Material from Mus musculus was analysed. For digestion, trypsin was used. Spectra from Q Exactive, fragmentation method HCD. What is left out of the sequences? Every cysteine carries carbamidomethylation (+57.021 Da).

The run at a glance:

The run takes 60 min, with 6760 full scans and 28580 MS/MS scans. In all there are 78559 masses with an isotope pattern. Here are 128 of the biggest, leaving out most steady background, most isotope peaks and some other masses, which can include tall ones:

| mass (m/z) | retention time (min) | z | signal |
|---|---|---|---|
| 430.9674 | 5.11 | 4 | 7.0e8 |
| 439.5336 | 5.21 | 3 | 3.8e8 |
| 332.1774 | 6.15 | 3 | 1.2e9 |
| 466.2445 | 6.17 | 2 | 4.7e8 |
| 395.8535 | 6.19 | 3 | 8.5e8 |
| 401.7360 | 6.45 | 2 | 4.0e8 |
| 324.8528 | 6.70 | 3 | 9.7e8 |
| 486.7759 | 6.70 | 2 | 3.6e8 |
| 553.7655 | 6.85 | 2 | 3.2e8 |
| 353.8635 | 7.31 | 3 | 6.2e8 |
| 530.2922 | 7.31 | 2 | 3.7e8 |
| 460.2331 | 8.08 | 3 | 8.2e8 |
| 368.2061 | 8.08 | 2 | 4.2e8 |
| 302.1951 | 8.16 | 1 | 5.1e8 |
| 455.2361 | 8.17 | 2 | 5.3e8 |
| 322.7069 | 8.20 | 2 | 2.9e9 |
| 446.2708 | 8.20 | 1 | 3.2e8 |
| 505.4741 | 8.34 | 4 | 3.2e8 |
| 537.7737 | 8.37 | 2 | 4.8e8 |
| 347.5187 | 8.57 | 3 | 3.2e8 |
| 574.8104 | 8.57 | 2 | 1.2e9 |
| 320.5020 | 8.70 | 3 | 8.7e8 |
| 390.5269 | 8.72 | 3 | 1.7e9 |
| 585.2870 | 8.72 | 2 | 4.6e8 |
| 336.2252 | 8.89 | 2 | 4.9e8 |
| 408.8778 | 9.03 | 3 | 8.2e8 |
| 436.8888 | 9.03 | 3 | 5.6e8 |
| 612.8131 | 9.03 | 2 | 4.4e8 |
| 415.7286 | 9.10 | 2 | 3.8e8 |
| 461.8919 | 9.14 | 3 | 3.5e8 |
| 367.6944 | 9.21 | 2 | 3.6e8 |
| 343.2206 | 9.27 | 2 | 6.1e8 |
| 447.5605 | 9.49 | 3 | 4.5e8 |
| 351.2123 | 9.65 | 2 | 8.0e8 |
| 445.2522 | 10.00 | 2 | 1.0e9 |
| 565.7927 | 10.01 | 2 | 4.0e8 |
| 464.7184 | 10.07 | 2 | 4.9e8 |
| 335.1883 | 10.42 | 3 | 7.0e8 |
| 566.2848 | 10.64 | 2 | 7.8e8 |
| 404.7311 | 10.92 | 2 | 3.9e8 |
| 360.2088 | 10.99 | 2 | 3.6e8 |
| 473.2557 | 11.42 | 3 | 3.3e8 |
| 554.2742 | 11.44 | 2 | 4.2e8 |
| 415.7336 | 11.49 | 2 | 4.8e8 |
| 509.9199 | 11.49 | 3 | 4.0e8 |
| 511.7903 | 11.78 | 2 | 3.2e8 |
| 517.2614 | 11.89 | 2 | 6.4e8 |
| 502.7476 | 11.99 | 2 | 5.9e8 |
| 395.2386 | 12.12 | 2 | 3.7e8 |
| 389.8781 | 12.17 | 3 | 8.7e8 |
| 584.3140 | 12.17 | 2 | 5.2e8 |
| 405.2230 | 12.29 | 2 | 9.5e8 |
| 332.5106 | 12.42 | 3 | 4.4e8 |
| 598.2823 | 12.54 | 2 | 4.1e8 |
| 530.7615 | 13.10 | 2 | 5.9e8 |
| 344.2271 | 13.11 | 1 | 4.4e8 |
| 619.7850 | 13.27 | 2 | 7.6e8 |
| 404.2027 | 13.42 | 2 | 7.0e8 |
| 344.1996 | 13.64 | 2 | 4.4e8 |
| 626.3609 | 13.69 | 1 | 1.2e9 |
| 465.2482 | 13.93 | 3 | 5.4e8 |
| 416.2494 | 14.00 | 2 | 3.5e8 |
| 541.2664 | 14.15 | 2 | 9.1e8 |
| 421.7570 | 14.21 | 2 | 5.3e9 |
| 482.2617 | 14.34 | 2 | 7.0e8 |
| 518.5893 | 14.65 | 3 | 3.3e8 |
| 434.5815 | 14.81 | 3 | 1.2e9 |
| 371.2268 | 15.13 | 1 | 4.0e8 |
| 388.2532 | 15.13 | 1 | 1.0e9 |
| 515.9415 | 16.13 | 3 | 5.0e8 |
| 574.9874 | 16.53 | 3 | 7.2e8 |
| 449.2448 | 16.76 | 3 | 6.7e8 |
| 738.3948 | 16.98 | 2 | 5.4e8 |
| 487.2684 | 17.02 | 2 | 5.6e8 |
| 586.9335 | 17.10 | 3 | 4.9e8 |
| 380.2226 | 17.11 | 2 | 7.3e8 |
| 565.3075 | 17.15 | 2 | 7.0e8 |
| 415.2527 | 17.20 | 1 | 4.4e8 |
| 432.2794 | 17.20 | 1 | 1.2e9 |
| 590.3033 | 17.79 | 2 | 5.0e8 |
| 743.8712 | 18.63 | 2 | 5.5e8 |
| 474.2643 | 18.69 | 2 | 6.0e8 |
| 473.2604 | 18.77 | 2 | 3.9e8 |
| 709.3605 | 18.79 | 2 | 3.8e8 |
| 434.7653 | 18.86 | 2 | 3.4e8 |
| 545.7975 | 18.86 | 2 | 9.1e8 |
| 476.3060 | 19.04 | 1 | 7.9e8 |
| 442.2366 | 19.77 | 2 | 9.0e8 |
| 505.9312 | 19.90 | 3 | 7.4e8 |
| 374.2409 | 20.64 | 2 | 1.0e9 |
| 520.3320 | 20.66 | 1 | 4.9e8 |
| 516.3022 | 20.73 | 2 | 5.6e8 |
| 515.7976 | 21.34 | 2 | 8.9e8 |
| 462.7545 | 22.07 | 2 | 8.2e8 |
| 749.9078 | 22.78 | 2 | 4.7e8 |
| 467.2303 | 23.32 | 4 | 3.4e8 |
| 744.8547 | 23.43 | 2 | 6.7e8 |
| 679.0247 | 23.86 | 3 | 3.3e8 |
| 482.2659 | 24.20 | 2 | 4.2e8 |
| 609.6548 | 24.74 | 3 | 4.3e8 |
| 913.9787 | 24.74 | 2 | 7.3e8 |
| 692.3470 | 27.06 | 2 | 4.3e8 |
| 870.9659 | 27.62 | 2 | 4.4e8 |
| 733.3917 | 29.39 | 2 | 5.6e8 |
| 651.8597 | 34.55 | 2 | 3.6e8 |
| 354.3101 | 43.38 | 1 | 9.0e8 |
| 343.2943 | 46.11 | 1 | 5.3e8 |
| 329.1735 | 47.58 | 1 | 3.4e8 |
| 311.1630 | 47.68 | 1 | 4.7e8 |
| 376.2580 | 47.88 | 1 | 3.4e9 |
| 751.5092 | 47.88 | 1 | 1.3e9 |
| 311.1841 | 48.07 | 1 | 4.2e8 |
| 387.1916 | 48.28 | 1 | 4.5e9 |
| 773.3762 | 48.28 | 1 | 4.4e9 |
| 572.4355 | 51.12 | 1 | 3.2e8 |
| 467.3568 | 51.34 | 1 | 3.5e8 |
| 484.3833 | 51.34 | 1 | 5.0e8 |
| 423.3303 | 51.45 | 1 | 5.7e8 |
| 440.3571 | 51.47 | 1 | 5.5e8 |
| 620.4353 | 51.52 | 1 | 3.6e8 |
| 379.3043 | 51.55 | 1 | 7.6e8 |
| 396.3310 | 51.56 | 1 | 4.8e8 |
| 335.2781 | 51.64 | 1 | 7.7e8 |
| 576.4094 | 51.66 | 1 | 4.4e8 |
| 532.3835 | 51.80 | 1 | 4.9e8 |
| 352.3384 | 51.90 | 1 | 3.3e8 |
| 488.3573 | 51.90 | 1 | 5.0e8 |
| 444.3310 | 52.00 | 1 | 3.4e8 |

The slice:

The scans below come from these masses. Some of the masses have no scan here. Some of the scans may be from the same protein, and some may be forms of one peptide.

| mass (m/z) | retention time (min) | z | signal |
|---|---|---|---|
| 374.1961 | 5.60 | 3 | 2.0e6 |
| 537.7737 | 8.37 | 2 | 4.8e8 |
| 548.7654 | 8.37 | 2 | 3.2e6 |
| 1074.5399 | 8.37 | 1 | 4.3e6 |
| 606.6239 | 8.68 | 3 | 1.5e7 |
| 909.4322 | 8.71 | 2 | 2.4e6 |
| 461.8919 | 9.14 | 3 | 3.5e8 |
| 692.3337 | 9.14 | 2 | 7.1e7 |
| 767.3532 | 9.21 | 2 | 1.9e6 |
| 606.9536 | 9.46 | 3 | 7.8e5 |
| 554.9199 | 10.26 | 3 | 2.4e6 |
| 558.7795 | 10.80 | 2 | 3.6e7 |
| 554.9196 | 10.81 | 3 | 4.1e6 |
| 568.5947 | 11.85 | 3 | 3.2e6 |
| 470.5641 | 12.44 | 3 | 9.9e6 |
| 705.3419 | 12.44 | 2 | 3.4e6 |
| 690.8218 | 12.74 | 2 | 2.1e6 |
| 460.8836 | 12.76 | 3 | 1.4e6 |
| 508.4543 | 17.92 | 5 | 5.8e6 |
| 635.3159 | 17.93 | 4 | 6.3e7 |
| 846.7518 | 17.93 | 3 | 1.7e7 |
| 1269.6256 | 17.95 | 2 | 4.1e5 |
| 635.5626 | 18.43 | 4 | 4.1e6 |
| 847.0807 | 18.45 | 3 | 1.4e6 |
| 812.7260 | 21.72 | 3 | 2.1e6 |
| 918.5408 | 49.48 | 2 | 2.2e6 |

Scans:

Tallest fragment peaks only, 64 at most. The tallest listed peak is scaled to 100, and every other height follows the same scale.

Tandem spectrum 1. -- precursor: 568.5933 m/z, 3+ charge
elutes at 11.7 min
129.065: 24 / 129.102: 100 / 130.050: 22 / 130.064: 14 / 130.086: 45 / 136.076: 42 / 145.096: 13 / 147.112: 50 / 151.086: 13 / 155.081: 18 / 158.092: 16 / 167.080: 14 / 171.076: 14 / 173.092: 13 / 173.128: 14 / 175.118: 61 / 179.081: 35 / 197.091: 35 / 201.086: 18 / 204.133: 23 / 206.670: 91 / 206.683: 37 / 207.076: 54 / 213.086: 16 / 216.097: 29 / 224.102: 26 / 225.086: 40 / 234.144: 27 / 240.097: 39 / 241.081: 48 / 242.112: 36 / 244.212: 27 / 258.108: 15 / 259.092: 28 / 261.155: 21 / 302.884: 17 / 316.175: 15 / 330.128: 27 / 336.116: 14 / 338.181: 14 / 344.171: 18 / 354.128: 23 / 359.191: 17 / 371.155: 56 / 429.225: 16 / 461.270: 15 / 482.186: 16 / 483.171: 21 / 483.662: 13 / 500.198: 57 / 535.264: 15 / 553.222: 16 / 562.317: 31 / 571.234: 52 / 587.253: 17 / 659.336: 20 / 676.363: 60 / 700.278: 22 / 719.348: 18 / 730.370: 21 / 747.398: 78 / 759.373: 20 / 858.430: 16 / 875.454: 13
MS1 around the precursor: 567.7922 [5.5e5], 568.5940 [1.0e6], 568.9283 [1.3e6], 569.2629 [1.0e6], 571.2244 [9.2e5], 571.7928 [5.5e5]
Shortlist:
1) (+42.01)-QAEEAEEQANTNLSK (fairly high)
Source protein: Myosin-6 (Myh6, Q02566) (or a close relative)
Labelled peaks: 129.102 y1-18, 130.086 y1-17, 147.112 y1, 171.076 b1, 173.092 int AE-28, 201.086 int AE, 216.097 int NT, 224.102 b2-18, 225.086 b2-17, 234.144 y2, 240.097 int EQ-18, 241.081 int EE-18, 242.112 b2, 258.108 int EQ, 259.092 int EE, 330.128 int AEE, 354.128 b3-17, 371.155 b3, 429.225 y8-18(2+), 461.270 y4, 482.186 b4-18, 483.171 b4-17, 500.198 b4, 553.222 b5-18, 562.317 y5, 571.234 b5, 659.336 y6-17, 676.363 y6, 700.278 b6, 730.370 y7-17, 747.398 y7, 858.430 y8-17, 875.454 y8

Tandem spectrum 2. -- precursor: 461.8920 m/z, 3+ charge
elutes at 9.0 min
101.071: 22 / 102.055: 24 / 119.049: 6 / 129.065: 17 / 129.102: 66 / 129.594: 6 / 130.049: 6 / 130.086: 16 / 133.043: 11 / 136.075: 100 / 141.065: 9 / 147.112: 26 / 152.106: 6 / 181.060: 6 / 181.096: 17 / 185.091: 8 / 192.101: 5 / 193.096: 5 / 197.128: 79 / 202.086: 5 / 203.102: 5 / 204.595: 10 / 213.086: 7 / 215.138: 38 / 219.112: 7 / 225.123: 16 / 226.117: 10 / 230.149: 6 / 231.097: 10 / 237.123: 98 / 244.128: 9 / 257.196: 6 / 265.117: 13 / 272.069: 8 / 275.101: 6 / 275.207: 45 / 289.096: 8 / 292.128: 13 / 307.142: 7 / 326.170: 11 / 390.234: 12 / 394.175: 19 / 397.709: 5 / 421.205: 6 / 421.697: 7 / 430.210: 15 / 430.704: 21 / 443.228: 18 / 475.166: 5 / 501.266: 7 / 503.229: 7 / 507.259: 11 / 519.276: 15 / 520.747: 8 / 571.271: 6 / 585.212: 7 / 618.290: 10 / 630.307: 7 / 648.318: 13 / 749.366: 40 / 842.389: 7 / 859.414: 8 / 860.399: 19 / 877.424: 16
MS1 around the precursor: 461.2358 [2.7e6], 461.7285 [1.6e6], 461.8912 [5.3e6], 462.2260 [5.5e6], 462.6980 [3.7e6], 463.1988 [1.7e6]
Shortlist:
1) ELTYQTEEDKK (high)
Source protein: Myosin-6 (Myh6, Q02566)
Labelled peaks: 101.071 imm. Q, 102.055 a1, 129.102 y1-18, 129.594 y2-17(2+), 130.086 y1-17, 136.075 imm. Y, 147.112 y1, 203.102 int TE-28, 213.086 int TE-18, 215.138 a2, 225.123 b2-18, 231.097 int TE, 237.123 int TY-28, 244.128 int DK, 257.196 y2-18, 265.117 int TY, 275.207 y2, 292.128 int YQ, 326.170 b3-18, 390.234 y3, 430.210 y7-18(2+), 430.704 y7-17(2+), 475.166 int TEED, 501.266 y4-18, 519.276 y4, 520.747 y8(2+), 571.271 y9(2+), 630.307 y5-18, 648.318 y5, 749.366 y6, 859.414 y7-18, 860.399 y7-17, 877.424 y7

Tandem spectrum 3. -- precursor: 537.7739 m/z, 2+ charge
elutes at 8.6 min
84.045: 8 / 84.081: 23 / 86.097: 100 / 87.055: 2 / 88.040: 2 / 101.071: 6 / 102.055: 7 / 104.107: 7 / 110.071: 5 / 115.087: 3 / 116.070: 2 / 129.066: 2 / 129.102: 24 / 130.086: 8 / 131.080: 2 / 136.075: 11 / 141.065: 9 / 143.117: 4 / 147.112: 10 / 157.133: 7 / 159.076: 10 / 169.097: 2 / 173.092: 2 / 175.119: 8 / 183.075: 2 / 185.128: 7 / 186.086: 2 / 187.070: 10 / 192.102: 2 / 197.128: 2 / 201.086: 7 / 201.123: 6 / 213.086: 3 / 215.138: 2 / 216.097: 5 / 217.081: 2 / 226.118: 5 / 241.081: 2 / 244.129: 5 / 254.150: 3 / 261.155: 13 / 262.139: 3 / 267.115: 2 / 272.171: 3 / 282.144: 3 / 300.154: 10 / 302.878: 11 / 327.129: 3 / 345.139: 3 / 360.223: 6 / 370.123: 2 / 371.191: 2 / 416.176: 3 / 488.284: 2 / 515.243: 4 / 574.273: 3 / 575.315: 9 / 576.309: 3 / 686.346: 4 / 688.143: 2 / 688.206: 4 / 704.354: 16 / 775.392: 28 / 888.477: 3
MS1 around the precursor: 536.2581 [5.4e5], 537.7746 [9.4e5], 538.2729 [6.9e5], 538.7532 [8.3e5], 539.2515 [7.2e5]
Shortlist:
1) ADIAESQVNK (high)
Source protein: Myosin-6 (Myh6, Q02566) (or a close relative)
Labelled peaks: 84.045 imm. E-18, 84.081 imm. K-17, 86.097 imm. L/I, 87.055 imm. N, 88.040 imm. D, 101.071 imm. Q, 102.055 imm. E, 129.102 y1-18, 130.086 y1-17, 147.112 y1, 157.133 int IA-28, 159.076 a2, 173.092 int AE-28, 183.075 int AE-18, 185.128 int IA, 187.070 b2, 201.086 int AE, 216.097 int SQ, 217.081 int ES, 244.129 y2-17, 261.155 y2, 282.144 b3-18, 300.154 b3, 327.129 int ESQ-18, 345.139 int ESQ, 360.223 y3, 371.191 b4, 416.176 int AESQ, 488.284 y4, 575.315 y5, 686.346 y6-18, 704.354 y6, 775.392 y7, 888.477 y8

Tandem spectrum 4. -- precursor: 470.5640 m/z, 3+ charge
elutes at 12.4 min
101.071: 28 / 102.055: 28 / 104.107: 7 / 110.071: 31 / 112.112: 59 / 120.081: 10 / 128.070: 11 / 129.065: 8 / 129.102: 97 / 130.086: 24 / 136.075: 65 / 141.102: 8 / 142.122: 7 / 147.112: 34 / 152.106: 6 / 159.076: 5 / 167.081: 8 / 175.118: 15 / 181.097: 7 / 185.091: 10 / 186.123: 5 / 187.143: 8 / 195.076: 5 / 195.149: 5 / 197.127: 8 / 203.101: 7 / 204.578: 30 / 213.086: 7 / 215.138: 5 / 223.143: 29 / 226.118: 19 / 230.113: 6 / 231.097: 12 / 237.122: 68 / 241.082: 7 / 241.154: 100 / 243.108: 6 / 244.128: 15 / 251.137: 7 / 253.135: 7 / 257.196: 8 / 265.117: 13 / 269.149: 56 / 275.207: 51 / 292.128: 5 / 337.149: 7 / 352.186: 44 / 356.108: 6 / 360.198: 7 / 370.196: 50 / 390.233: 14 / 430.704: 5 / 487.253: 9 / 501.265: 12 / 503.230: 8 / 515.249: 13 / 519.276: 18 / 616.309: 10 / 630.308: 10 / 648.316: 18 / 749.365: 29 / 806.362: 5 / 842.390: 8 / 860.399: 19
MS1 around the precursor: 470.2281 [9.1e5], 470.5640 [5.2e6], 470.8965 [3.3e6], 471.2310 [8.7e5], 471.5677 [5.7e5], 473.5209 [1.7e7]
Against scan 2, this peptide measures about 26.02 Da heavier. Recurring here: that scan's y1, y2, y3, y4, y5 and y6.
Shortlist:
1) (+26.02)-ELTYQTEEDKK (fairly high)
Source protein: Myosin-6 (Myh6, Q02566)
Labelled peaks: 101.071 imm. Q, 102.055 imm. E, 128.070 a1, 129.102 y1-18, 130.086 y1-17, 136.075 imm. Y, 147.112 y1, 187.143 int LT-28, 197.127 int LT-18, 203.101 int TE-28, 213.086 int TE-18, 215.138 int LT, 230.113 int QT, 231.097 int TE, 237.122 int TY-28, 241.154 a2, 244.128 int DK, 251.137 b2-18, 257.196 y2-18, 265.117 int TY, 269.149 b2, 275.207 y2, 292.128 int YQ, 352.186 b3-18, 370.196 b3, 390.233 y3, 430.704 y7-17(2+), 501.265 y4-18, 515.249 b4-18, 519.276 y4, 630.308 y5-18, 648.316 y5, 749.365 y6, 860.399 y7-17

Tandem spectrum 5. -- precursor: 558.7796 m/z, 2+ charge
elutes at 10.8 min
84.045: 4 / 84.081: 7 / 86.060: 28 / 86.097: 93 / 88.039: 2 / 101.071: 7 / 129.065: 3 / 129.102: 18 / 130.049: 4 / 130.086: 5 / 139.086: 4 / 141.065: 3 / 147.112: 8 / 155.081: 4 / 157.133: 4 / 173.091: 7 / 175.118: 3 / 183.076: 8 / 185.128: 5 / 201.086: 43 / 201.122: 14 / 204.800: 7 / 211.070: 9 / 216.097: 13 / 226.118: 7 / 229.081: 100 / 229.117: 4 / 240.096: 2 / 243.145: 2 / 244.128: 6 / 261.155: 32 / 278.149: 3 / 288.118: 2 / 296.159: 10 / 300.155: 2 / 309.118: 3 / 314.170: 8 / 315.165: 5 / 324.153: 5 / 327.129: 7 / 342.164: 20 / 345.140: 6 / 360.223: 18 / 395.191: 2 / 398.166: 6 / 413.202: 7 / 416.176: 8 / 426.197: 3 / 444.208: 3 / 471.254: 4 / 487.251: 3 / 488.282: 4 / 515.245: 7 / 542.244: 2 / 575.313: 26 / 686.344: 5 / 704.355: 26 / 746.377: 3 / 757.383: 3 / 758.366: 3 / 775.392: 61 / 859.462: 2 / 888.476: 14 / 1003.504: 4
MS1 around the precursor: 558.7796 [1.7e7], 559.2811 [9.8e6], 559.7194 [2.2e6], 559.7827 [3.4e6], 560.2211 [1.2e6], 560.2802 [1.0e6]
Compared with scan 3, this peptide measures about 42.01 Da heavier. The peaks in common include scan 3's y1, y2, y3, y4, y5, y6, y7 and y8. Moved by the same mass: scan 3's b2 to 229.081, b3 to 342.164, b4 to 413.202.
Shortlist:
1) (+42.01)-ADIAESQVNK (medium)
Source protein: Myosin-6 (Myh6, Q02566) (or a close relative), if the peptide is right
Labelled peaks: 84.045 imm. E-18, 84.081 imm. K-17, 86.060 a1, 86.097 imm. L/I, 88.039 imm. D, 101.071 imm. Q, 129.102 y1-18, 130.086 y1-17, 147.112 y1, 157.133 int IA-28, 185.128 int IA, 201.086 a2, 201.122 int DI-28, 211.070 b2-18, 216.097 int SQ, 229.081 b2, 229.117 int DI, 243.145 y2-18, 244.128 y2-17, 261.155 y2, 288.118 int AES, 300.155 int DIA, 314.170 a3, 315.165 int SQV, 324.153 b3-18, 327.129 int ESQ-18, 342.164 b3, 345.140 int ESQ, 360.223 y3, 395.191 b4-18, 413.202 b4, 416.176 int AESQ, 444.208 int ESQV, 471.254 y4-17, 488.282 y4, 542.244 b5, 575.313 y5, 686.344 y6-18, 704.355 y6, 757.383 y7-18, 758.366 y7-17, 775.392 y7, 888.476 y8, 1003.504 y9

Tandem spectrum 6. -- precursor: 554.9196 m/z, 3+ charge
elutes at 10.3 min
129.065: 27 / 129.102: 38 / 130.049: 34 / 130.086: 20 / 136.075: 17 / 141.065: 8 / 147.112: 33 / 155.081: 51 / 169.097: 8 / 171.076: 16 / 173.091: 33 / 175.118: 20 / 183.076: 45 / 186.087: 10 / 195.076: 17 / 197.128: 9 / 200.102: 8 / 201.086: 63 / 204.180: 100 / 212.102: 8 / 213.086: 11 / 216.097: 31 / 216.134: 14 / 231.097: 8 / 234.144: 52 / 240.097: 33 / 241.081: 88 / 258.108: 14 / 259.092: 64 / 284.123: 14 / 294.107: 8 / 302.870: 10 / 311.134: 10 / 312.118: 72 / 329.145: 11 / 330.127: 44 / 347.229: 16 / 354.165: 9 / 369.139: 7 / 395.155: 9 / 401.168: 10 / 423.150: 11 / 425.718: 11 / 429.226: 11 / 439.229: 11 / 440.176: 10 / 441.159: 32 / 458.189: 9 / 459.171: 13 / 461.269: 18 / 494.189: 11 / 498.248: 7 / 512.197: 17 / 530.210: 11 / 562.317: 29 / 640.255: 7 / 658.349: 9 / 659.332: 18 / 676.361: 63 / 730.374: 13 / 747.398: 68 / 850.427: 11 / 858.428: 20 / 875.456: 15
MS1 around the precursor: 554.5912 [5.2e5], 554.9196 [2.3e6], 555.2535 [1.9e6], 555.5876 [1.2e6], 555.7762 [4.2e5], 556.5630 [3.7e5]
Shortlist:
1) Q(+0.98)AEEAEEQANTNLSK (low)
2) QAEEAEEQANTNLSK isolated at M+1 (very low)
3) QAEEAEEQ(+0.98)ANTNLSK (very low)
Source protein: Myosin-6 (Myh6, Q02566) (or a close relative)
Labelled peaks, assuming the first: 129.102 y1-18, 130.086 y1-17, 147.112 y1, 173.091 a2, 183.076 b2-18, 186.087 int AN, 200.102 int QA, 201.086 b2, 216.097 int NT, 216.134 y2-18, 231.097 int EE-28, 234.144 y2, 240.097 int EQ-18, 241.081 int EE-18, 258.108 int EQ, 259.092 int EE, 311.134 int EQA-18, 312.118 b3-18, 329.145 int EQA, 330.127 b3, 347.229 y3, 401.168 int AEEA, 429.226 y8-18(2+), 441.159 b4-18, 458.189 int AEEQ, 459.171 b4, 461.269 y4, 512.197 b5-18, 530.210 b5, 562.317 y5, 658.349 y6-18, 659.332 y6-17, 676.361 y6, 730.374 y7-17, 747.398 y7, 858.428 y8-17, 875.456 y8

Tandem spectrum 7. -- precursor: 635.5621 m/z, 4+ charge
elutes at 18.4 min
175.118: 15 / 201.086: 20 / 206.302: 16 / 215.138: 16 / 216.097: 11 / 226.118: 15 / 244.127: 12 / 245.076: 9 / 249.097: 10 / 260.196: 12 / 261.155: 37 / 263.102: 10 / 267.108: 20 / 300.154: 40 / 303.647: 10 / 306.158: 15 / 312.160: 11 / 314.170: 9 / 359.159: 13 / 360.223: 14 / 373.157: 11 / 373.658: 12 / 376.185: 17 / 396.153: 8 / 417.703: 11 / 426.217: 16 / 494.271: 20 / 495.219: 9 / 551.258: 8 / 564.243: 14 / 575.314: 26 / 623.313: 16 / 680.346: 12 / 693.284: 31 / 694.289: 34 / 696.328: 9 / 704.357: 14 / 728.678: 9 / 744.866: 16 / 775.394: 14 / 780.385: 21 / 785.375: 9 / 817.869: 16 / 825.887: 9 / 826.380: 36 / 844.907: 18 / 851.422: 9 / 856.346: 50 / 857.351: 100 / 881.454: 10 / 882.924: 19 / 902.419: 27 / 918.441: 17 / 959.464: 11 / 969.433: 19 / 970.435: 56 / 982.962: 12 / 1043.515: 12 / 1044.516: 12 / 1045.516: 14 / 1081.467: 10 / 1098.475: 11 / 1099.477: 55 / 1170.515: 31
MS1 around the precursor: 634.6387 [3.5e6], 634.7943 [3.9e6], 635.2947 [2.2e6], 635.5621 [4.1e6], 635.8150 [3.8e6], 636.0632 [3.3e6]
Compared with scan 3, this peptide measures about 1464.69 Da heavier. The peaks in common include that scan's y2, y3, y5, y6 and y7.
Shortlist:
1) KVQ(+0.98)HELDEAEERADIAESQVNK (fairly high)
Source protein: Myosin-6 (Myh6, Q02566) (or a close relative)
Labelled peaks: 244.127 y2-17, 261.155 y2, 300.154 int ADI, 303.647 b5-17(2+), 312.160 b5(2+), 314.170 int IAE, 360.223 y3, 396.153 int Q(+0.98)HE, 417.703 b7-17(2+), 426.217 b7(2+), 494.271 b4, 495.219 int VQ(+0.98)HE, 551.258 b14(3+), 575.314 y5, 623.313 b5, 680.346 y12(2+), 704.357 y6, 744.866 y13(2+), 775.394 y7, 780.385 y14(2+), 817.869 b14-17(2+), 826.380 b14(2+), 844.907 y15(2+), 851.422 b7, 882.924 b15(2+), 902.419 y16(2+), 918.441 b16(2+), 982.962 b17(2+)

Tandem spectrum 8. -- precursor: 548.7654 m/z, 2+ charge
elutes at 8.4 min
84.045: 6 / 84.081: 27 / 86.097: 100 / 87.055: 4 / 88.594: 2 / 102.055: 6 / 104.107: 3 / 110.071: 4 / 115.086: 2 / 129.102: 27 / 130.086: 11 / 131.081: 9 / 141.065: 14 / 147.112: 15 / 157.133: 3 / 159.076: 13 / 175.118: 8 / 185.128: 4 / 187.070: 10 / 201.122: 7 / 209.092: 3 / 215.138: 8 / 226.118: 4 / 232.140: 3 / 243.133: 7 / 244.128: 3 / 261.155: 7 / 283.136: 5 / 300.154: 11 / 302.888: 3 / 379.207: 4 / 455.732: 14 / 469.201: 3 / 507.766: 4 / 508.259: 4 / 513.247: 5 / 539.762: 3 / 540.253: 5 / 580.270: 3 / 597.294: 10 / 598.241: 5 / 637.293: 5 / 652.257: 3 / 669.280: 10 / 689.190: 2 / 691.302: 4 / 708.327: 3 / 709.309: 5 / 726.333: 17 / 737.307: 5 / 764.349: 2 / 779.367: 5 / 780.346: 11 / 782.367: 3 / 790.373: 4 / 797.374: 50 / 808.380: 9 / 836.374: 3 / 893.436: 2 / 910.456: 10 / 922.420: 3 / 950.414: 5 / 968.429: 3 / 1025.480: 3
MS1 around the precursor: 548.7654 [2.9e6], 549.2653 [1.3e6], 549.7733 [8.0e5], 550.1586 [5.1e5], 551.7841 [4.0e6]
Relative to scan 3, the neutral mass is about 21.98 Da heavier. Shared peaks include that scan's b2, b3, y1 and y2. Moved by the same mass: that scan's y6 to 726.333, y7 to 797.374, y8 to 910.456.
Shortlist:
1) ADIAESQVNK plus a sodium ion in place of a proton (+21.982 Da), site not determined (fairly high)
Source protein: Myosin-6 (Myh6, Q02566) (or a close relative)
Labelled peaks: 84.045 imm. Q-17, 84.081 imm. K-17, 86.097 imm. L/I, 87.055 imm. N, 129.102 y1-18, 130.086 y1-17, 147.112 y1, 157.133 int IA-28, 159.076 a2, 185.128 int IA, 187.070 b2, 244.128 y2-17, 261.155 y2, 300.154 b3, 455.732 y8(2+), 513.247 y9(2+), 539.762 precursor-18(2+), 540.253 precursor-17(2+), 708.327 y6-18, 709.309 y6-17, 726.333 y6, 737.307 b7, 779.367 y7-18, 780.346 y7-17, 797.374 y7, 808.380 a8, 836.374 b8, 893.436 y8-17, 910.456 y8, 922.420 a9, 950.414 b9, 1025.480 y9

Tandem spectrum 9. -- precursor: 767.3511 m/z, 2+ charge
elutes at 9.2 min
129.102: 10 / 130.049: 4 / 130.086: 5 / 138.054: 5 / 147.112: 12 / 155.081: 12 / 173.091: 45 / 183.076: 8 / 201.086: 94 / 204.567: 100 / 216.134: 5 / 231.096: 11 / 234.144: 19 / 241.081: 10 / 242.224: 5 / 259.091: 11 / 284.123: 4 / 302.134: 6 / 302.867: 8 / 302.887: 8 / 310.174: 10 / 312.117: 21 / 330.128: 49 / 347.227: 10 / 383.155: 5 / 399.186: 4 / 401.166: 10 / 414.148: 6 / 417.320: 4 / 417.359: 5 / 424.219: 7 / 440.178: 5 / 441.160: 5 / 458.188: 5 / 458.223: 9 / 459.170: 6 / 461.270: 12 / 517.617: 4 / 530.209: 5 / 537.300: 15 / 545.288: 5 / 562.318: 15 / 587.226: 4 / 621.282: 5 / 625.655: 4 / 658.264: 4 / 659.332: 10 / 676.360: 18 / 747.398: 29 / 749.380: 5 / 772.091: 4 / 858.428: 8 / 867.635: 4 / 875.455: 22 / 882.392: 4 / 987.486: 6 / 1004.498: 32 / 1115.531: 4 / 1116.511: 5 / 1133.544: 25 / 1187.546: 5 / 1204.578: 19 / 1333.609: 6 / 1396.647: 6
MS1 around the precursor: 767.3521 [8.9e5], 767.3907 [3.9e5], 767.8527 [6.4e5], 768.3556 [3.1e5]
Against scan 1, this peptide measures about 170.07 Da lighter. Shared peaks include that scan's y1, y2, y4, y5, y6, y7 and y8. Moved by the same mass: that scan's b3 to 201.086 (b2 here), b4 to 330.128 (b3 here), b5 to 401.166 (b4 here), b6 to 530.209 (b5 here).
Shortlist:
1) AEEAEEQANTNLSK (high)
Source protein: Myosin-6 (Myh6, Q02566) (or a close relative)
Labelled peaks: 129.102 y1-18, 130.086 y1-17, 147.112 y1, 173.091 a2, 183.076 b2-18, 201.086 b2, 216.134 y2-18, 231.096 int EE-28, 234.144 y2, 241.081 int EE-18, 259.091 int EE, 302.134 a3, 312.117 b3-18, 330.128 b3, 347.227 y3, 383.155 b4-18, 401.166 b4, 458.188 int AEEQ, 459.170 int EEAE, 461.270 y4, 530.209 b5, 545.288 y5-17, 562.318 y5, 659.332 y6-17, 676.360 y6, 747.398 y7, 858.428 y8-17, 875.455 y8, 1004.498 y9, 1115.531 y10-18, 1116.511 y10-17, 1133.544 y10, 1187.546 y11-17, 1204.578 y11, 1333.609 y12

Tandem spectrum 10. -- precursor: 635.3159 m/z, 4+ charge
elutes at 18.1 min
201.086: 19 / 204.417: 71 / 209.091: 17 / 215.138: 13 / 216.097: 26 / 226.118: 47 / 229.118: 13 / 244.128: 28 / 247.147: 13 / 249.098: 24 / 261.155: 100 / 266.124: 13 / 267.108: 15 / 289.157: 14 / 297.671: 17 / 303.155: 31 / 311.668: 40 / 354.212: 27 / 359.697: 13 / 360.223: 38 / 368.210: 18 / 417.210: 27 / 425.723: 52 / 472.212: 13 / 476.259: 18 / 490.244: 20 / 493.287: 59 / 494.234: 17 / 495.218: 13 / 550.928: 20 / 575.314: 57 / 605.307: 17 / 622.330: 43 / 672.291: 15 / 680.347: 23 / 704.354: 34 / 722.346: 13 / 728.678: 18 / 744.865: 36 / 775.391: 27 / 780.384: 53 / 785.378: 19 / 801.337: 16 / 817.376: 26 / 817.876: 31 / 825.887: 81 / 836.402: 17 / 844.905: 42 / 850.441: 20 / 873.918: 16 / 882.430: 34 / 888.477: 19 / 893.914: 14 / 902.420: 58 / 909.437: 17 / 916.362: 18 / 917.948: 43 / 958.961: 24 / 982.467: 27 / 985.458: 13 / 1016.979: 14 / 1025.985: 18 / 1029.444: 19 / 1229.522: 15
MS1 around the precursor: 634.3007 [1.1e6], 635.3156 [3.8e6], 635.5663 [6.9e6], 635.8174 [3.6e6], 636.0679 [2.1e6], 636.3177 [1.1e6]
Relative to scan 7, this peptide measures about 0.98 Da lighter. The peaks in common include scan 7's y5, y6, y7, y12(2+), y13(2+), y14(2+), y15(2+) and y16(2+). Moved by the same mass, divided by the ion's charge: that scan's b4 to 493.287, b5 to 622.330, b5(2+) to 311.668, b7 to 850.441, b7(2+) to 425.723.
Shortlist:
1) KVQHELDEAEERADIAESQVNK (high)
Source protein: Myosin-6 (Myh6, Q02566) (or a close relative)
Labelled peaks: 201.086 int EA, 216.097 int SQ, 229.118 int LD, 244.128 y2-17, 247.147 b4(2+), 249.098 int HE-18, 261.155 y2, 266.124 int QH, 267.108 int HE, 303.155 b5-17(2+), 311.668 b5(2+), 359.697 b6-17(2+), 360.223 y3, 368.210 b6(2+), 417.210 b7-17(2+), 425.723 b7(2+), 472.212 int ERAD, 476.259 b4-17, 490.244 b8(2+), 493.287 b4, 494.234 int VQHE, 495.218 int HELD, 550.928 b14(3+), 575.314 y5, 605.307 b5-17, 622.330 b5, 680.347 y12(2+), 704.354 y6, 744.865 y13(2+), 775.391 y7, 780.384 y14(2+), 817.376 b14-17(2+), 817.876 b14-17(2+) 13C, 825.887 b14(2+), 844.905 y15(2+), 850.441 b7, 873.918 b15-17(2+), 882.430 b15(2+), 888.477 y8, 893.914 y16-17(2+), 902.420 y16(2+), 909.437 b16-17(2+), 917.948 b16(2+), 958.961 y17(2+), 982.467 b17(2+), 1016.979 b18-18(2+), 1025.985 b18(2+)

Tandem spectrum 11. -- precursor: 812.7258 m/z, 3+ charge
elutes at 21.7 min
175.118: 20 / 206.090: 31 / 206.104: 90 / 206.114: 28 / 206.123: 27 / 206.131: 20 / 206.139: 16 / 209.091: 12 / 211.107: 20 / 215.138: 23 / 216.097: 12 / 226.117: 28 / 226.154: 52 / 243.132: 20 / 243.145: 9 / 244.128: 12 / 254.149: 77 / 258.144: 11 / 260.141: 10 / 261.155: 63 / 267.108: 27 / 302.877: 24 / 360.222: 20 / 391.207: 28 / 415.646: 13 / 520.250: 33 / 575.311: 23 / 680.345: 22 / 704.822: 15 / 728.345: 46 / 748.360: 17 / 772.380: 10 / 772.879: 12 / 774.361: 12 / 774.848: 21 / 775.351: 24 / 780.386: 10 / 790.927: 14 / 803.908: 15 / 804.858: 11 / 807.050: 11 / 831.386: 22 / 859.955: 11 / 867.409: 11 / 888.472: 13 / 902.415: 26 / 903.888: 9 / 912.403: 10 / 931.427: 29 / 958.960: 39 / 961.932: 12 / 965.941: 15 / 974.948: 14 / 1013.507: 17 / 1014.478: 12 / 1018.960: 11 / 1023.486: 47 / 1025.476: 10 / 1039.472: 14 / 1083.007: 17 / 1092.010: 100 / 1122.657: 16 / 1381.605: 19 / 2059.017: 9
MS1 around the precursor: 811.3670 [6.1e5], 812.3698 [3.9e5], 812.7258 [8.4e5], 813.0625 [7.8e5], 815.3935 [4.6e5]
Against scan 10, this peptide measures about 102.08 Da lighter. Recurring here: that scan's y2, y3, y5, y8, y12(2+), y14(2+), y16(2+) and y17(2+). Moved by the same mass, divided by the ion's charge: scan 10's b4 to 391.207 (b3 here), b5 to 520.250 (b4 here), b7 to 748.360 (b6 here), b14(2+) to 774.848 (b13(2+) here), b15(2+) to 831.386 (b14(2+) here).
Shortlist:
1) (+26.02)-VQHELDEAEERADIAESQVNK (medium)
Source protein: Myosin-6 (Myh6, Q02566) (or a close relative), if the peptide is right
Labelled peaks: 215.138 int EL-28, 216.097 int SQ, 226.154 a2, 243.132 int EL, 243.145 y2-18, 244.128 y2-17, 254.149 b2, 261.155 y2, 267.108 int HE, 360.222 y3, 391.207 b3, 520.250 b4, 575.311 y5, 680.345 y12(2+), 728.345 y19(3+), 748.360 b6, 774.848 b13(2+), 775.351 b13(2+) 13C, 780.386 y14(2+), 807.050 precursor-17(3+), 831.386 b14(2+), 888.472 y8, 902.415 y16(2+), 931.427 b16(2+), 958.960 y17(2+), 965.941 b17-18(2+), 974.948 b17(2+), 1014.478 y18-18(2+), 1023.486 y18(2+), 1083.007 y19-18(2+), 1092.010 y19(2+)

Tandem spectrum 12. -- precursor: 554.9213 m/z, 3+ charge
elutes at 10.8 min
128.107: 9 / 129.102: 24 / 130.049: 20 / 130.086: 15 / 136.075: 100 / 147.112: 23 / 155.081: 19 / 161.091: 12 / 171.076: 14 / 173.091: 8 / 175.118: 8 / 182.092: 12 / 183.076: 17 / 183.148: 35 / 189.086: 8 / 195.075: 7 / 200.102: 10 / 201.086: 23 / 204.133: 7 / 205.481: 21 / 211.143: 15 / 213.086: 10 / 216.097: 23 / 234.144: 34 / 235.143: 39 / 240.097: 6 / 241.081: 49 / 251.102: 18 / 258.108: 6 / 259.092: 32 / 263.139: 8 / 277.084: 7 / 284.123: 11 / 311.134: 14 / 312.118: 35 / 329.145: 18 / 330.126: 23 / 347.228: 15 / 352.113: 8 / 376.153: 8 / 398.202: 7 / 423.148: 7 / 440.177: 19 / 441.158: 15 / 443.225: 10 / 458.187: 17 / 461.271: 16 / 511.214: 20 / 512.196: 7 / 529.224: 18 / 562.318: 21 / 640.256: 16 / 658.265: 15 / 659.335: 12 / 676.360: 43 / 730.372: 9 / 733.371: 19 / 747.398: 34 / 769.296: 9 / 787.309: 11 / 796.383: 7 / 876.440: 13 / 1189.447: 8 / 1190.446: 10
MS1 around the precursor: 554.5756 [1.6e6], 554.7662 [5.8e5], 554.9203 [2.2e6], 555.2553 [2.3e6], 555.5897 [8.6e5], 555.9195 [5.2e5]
Against scan 1, this peptide measures about 41.02 Da lighter. Shared peaks include scan 1's y1, y2, y4, y5, y6 and y7.
Shortlist:
1) QAEEAEEQ(+0.98)ANTNLSK (medium)
2) QAEEAEEQANTNLSK isolated at M+1 (very low)
Deamidation and a 13C precursor both add about 1 Da.
Source protein: Myosin-6 (Myh6, Q02566) (or a close relative)
Labelled peaks, assuming the first: 129.102 y1-18, 130.086 y1-17, 147.112 y1, 173.091 int AE-28, 182.092 b2-18, 183.076 b2-17, 200.102 b2, 201.086 int AE, 216.097 int NT, 234.144 y2, 241.081 int EE-18, 259.092 int EE, 311.134 b3-18, 312.118 b3-17, 329.145 b3, 330.126 int AEE, 347.228 y3, 440.177 b4-18, 441.158 b4-17, 443.225 int NTNL, 458.187 b4, 461.271 y4, 511.214 b5-18, 512.196 b5-17, 529.224 b5, 562.318 y5, 640.256 b6-18, 658.265 b6, 659.335 y6-17, 676.360 y6, 730.372 y7-17, 747.398 y7, 769.296 b7-18, 787.309 b7, 876.440 y8

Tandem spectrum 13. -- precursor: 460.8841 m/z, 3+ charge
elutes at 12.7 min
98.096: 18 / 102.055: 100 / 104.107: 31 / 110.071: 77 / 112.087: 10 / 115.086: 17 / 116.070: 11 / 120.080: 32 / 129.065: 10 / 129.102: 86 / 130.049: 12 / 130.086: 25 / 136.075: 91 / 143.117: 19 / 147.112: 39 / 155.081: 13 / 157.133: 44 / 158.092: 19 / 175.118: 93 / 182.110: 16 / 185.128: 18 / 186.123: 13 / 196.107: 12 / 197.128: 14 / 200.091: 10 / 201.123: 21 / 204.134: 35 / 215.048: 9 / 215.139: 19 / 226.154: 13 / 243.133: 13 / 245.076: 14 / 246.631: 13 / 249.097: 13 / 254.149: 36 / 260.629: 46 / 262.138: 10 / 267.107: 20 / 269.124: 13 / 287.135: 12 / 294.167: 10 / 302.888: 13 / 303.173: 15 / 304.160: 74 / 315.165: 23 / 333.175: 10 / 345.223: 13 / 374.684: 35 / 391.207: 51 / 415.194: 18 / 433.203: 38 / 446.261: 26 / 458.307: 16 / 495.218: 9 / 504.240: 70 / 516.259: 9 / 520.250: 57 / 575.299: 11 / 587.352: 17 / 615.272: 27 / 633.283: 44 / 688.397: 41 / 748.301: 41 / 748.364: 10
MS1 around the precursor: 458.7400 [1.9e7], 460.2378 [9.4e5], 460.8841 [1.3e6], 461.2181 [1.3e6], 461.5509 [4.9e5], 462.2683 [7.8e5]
Shortlist:
1) (+26.02)-VQHELDEAEER (fairly high)
Source protein: Myosin-6 (Myh6, Q02566) (or a close relative)
Labelled peaks: 98.096 a1, 102.055 imm. E, 110.071 imm. H, 112.087 imm. R-17, 158.092 y1-17, 175.118 y1, 196.107 b3(2+), 215.139 int EL-28, 226.154 a2, 243.133 int EL, 245.076 int DE, 249.097 int HE-18, 254.149 b2, 260.629 b4(2+), 267.107 int HE, 287.135 y2-17, 304.160 y2, 374.684 b6(2+), 391.207 b3, 415.194 y3-18, 433.203 y3, 495.218 int HELD, 504.240 y4, 520.250 b4, 615.272 y5-18, 633.283 y5, 748.301 y6, 748.364 b6

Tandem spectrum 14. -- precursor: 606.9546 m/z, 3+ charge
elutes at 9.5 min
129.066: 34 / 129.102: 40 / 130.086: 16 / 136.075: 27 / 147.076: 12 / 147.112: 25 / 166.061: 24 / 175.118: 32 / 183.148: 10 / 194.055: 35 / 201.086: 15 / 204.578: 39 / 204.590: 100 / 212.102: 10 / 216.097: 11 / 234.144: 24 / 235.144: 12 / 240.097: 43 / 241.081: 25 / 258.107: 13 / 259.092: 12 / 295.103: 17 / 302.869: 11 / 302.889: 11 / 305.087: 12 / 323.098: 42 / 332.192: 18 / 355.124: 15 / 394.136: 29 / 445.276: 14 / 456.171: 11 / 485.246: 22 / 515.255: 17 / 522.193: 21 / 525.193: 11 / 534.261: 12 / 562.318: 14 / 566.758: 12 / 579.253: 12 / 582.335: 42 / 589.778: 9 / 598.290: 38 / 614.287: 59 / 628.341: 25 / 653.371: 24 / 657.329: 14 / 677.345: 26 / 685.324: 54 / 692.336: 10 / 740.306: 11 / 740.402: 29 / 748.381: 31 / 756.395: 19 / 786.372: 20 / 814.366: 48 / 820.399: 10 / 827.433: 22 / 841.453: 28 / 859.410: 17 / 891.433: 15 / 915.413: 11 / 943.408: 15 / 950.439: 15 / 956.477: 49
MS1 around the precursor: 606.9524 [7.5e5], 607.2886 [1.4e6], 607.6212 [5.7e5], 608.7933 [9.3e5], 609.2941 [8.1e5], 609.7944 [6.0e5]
Against scan 9, the neutral mass is about 285.15 Da heavier. The peaks in common include that scan's y1, y2 and y5.
Shortlist:
1) RQAEEAEEQAN(+0.98)TNLSK (fairly high)
Source protein: Myosin-6 (Myh6, Q02566) (or a close relative)
Labelled peaks: 129.102 y1-18, 130.086 y1-17, 147.112 y1, 234.144 y2, 485.246 b4, 562.318 y5, 614.287 b5, 657.329 a6, 677.345 y6, 685.324 b6, 748.381 y7, 786.372 a7, 814.366 b7, 859.410 y8-17, 915.413 a8, 943.408 b8

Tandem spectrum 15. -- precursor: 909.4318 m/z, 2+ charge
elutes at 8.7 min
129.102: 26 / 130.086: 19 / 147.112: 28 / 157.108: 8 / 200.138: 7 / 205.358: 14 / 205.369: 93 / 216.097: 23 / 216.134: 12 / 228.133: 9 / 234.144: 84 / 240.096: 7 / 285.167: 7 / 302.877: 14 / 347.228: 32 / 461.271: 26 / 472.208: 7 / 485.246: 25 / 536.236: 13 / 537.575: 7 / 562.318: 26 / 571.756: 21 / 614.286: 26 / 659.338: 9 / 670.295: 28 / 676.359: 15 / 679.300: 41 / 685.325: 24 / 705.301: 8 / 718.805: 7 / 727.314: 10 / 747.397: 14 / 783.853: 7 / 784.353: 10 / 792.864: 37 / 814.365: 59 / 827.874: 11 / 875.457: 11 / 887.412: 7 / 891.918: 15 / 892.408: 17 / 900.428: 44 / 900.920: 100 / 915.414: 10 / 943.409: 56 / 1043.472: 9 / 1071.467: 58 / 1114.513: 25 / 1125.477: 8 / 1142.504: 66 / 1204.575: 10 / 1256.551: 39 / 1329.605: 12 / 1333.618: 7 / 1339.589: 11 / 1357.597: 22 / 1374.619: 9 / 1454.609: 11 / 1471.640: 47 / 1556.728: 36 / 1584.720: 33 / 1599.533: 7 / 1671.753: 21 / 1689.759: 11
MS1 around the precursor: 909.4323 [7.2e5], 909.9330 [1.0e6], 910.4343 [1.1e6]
Relative to scan 14, this peptide measures about 0.99 Da lighter. Shared peaks include that scan's b4, b5, b6, b7, b8, y1, y2 and y5. Shifted by that mass: scan 14's y6 to 676.359, y7 to 747.397.
Shortlist:
1) RQAEEAEEQANTNLSK (high)
Source protein: Myosin-6 (Myh6, Q02566) (or a close relative)
Labelled peaks: 129.102 y1-18, 130.086 y1-17, 147.112 y1, 200.138 int NL-28, 216.097 int NT, 216.134 y2-18, 228.133 int NL, 234.144 y2, 285.167 b2, 347.228 y3, 461.271 y4, 472.208 b8(2+), 485.246 b4, 536.236 b9(2+), 562.318 y5, 571.756 b10(2+), 614.286 b5, 659.338 y6-17, 670.295 b12-18(2+), 676.359 y6, 679.300 b12(2+), 685.325 b6, 727.314 b13-18(2+), 747.397 y7, 783.853 b14-18(2+), 784.353 b14-17(2+), 792.864 b14(2+), 814.365 b7, 827.874 b15-17(2+), 875.457 y8, 900.428 precursor-18(2+), 900.920 precursor-17(2+), 915.414 a8, 943.409 b8, 1043.472 a9, 1071.467 b9, 1114.513 a10, 1125.477 b10-17, 1142.504 b10, 1204.575 y11, 1256.551 b11, 1329.605 a12, 1333.618 y12, 1339.589 b12-18, 1357.597 b12, 1454.609 b13-17, 1471.640 b13, 1556.728 a14, 1584.720 b14, 1671.753 b15

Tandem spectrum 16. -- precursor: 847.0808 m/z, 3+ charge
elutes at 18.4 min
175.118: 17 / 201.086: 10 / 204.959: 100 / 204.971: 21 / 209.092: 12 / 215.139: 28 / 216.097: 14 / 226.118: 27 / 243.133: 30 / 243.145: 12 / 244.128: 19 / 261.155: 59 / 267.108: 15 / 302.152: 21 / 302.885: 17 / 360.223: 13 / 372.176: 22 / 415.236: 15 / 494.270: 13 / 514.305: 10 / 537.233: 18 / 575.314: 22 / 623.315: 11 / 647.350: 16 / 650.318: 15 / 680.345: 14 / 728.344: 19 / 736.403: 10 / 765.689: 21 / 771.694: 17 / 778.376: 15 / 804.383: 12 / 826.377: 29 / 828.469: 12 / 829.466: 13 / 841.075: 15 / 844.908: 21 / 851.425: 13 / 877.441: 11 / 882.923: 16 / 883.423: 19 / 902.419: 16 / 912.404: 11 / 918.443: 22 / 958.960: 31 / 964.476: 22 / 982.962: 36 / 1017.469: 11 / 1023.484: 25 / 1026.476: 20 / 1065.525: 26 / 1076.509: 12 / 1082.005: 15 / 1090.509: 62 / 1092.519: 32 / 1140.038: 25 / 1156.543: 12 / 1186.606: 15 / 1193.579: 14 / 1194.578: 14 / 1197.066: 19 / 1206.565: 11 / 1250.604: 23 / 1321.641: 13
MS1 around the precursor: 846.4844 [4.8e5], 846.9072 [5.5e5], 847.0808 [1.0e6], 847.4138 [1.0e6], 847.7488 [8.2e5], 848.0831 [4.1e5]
Same neutral mass as scan 7, at another charge and at about the same time. Recurring here: scan 7's b16(2+), b17(2+), y2, y3, y5, y12(2+), y15(2+) and y16(2+).
Shortlist:
1) KVQ(+0.98)HELDEAEERADIAESQVNK (fairly high)
Source protein: Myosin-6 (Myh6, Q02566) (or a close relative)
Labelled peaks: 201.086 int EA, 215.139 int EL-28, 216.097 int SQ, 243.133 int EL, 243.145 y2-18, 244.128 y2-17, 261.155 y2, 267.108 int Q(+0.98)H, 360.223 y3, 494.270 b4, 575.314 y5, 623.315 b5, 680.345 y12(2+), 728.344 y19(3+), 736.403 b6, 804.383 y21(3+), 826.377 b14(2+), 841.075 precursor-18(3+), 844.908 y15(2+), 851.425 b7, 882.923 b15(2+), 883.423 b15(2+) 13C, 902.419 y16(2+), 918.443 b16(2+), 958.960 y17(2+), 982.962 b17(2+), 1017.469 b18-18(2+), 1023.484 y18(2+), 1026.476 b18(2+), 1082.005 b19-17(2+), 1090.509 b19(2+), 1140.038 b20(2+), 1156.543 y20(2+), 1197.066 b21(2+)

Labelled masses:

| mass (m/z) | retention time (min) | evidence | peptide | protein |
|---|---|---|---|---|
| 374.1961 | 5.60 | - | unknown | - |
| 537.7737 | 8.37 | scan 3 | ADIAESQVNK | Myh6 (or a close relative) |
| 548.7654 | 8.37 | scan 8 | ADIAESQVNK plus a sodium ion in place of a proton (+21.982 Da), site not determined | Myh6 (or a close relative) |
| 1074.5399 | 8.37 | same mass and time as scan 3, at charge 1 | ADIAESQVNK | Myh6 (or a close relative) |
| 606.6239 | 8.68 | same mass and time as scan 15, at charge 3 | RQAEEAEEQANTNLSK | Myh6 (or a close relative) |
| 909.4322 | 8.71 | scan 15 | RQAEEAEEQANTNLSK | Myh6 (or a close relative) |
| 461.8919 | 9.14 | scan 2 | ELTYQTEEDKK | Myh6 |
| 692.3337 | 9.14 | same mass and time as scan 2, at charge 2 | ELTYQTEEDKK | Myh6 |
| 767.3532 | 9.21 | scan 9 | AEEAEEQANTNLSK | Myh6 (or a close relative) |
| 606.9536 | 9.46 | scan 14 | RQAEEAEEQAN(+0.98)TNLSK | Myh6 (or a close relative) |
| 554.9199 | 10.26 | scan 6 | Q(+0.98)AEEAEEQANTNLSK (modification uncertain) | Myh6 (or a close relative) |
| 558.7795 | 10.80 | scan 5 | (+42.01)-ADIAESQVNK (uncertain) | Myh6 (or a close relative), if the peptide is right |
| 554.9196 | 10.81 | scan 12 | QAEEAEEQ(+0.98)ANTNLSK (uncertain) | Myh6 (or a close relative) |
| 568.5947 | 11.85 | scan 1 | (+42.01)-QAEEAEEQANTNLSK | Myh6 (or a close relative) |
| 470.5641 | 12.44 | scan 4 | (+26.02)-ELTYQTEEDKK | Myh6 |
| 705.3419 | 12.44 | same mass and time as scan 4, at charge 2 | (+26.02)-ELTYQTEEDKK | Myh6 |
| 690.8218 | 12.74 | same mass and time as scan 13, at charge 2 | (+26.02)-VQHELDEAEER | Myh6 (or a close relative) |
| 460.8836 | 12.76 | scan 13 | (+26.02)-VQHELDEAEER | Myh6 (or a close relative) |
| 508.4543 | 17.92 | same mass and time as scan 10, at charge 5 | KVQHELDEAEERADIAESQVNK | Myh6 (or a close relative) |
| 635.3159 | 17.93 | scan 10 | KVQHELDEAEERADIAESQVNK | Myh6 (or a close relative) |
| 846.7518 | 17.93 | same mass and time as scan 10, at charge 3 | KVQHELDEAEERADIAESQVNK | Myh6 (or a close relative) |
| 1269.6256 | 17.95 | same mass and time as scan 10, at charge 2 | KVQHELDEAEERADIAESQVNK | Myh6 (or a close relative) |
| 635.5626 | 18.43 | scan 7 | KVQ(+0.98)HELDEAEERADIAESQVNK | Myh6 (or a close relative) |
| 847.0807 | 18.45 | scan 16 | KVQ(+0.98)HELDEAEERADIAESQVNK | Myh6 (or a close relative) |
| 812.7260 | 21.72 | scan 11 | (+26.02)-VQHELDEAEERADIAESQVNK (uncertain) | Myh6 (or a close relative), if the peptide is right |
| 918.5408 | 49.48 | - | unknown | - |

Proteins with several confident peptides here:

- Scans 1, 2, 3, 4, 6, 7, 8, 9, 10, 12, 13, 14, 15 and 16: 7 peptides of Myosin-6 (Myh6, Q02566). These scans cover residues 1851-1861, 1882-1897 and 1900-1921 of its 1938 residues. 6 of the peptides could also come from a close relative. Scans 5 and 11 may belong here too.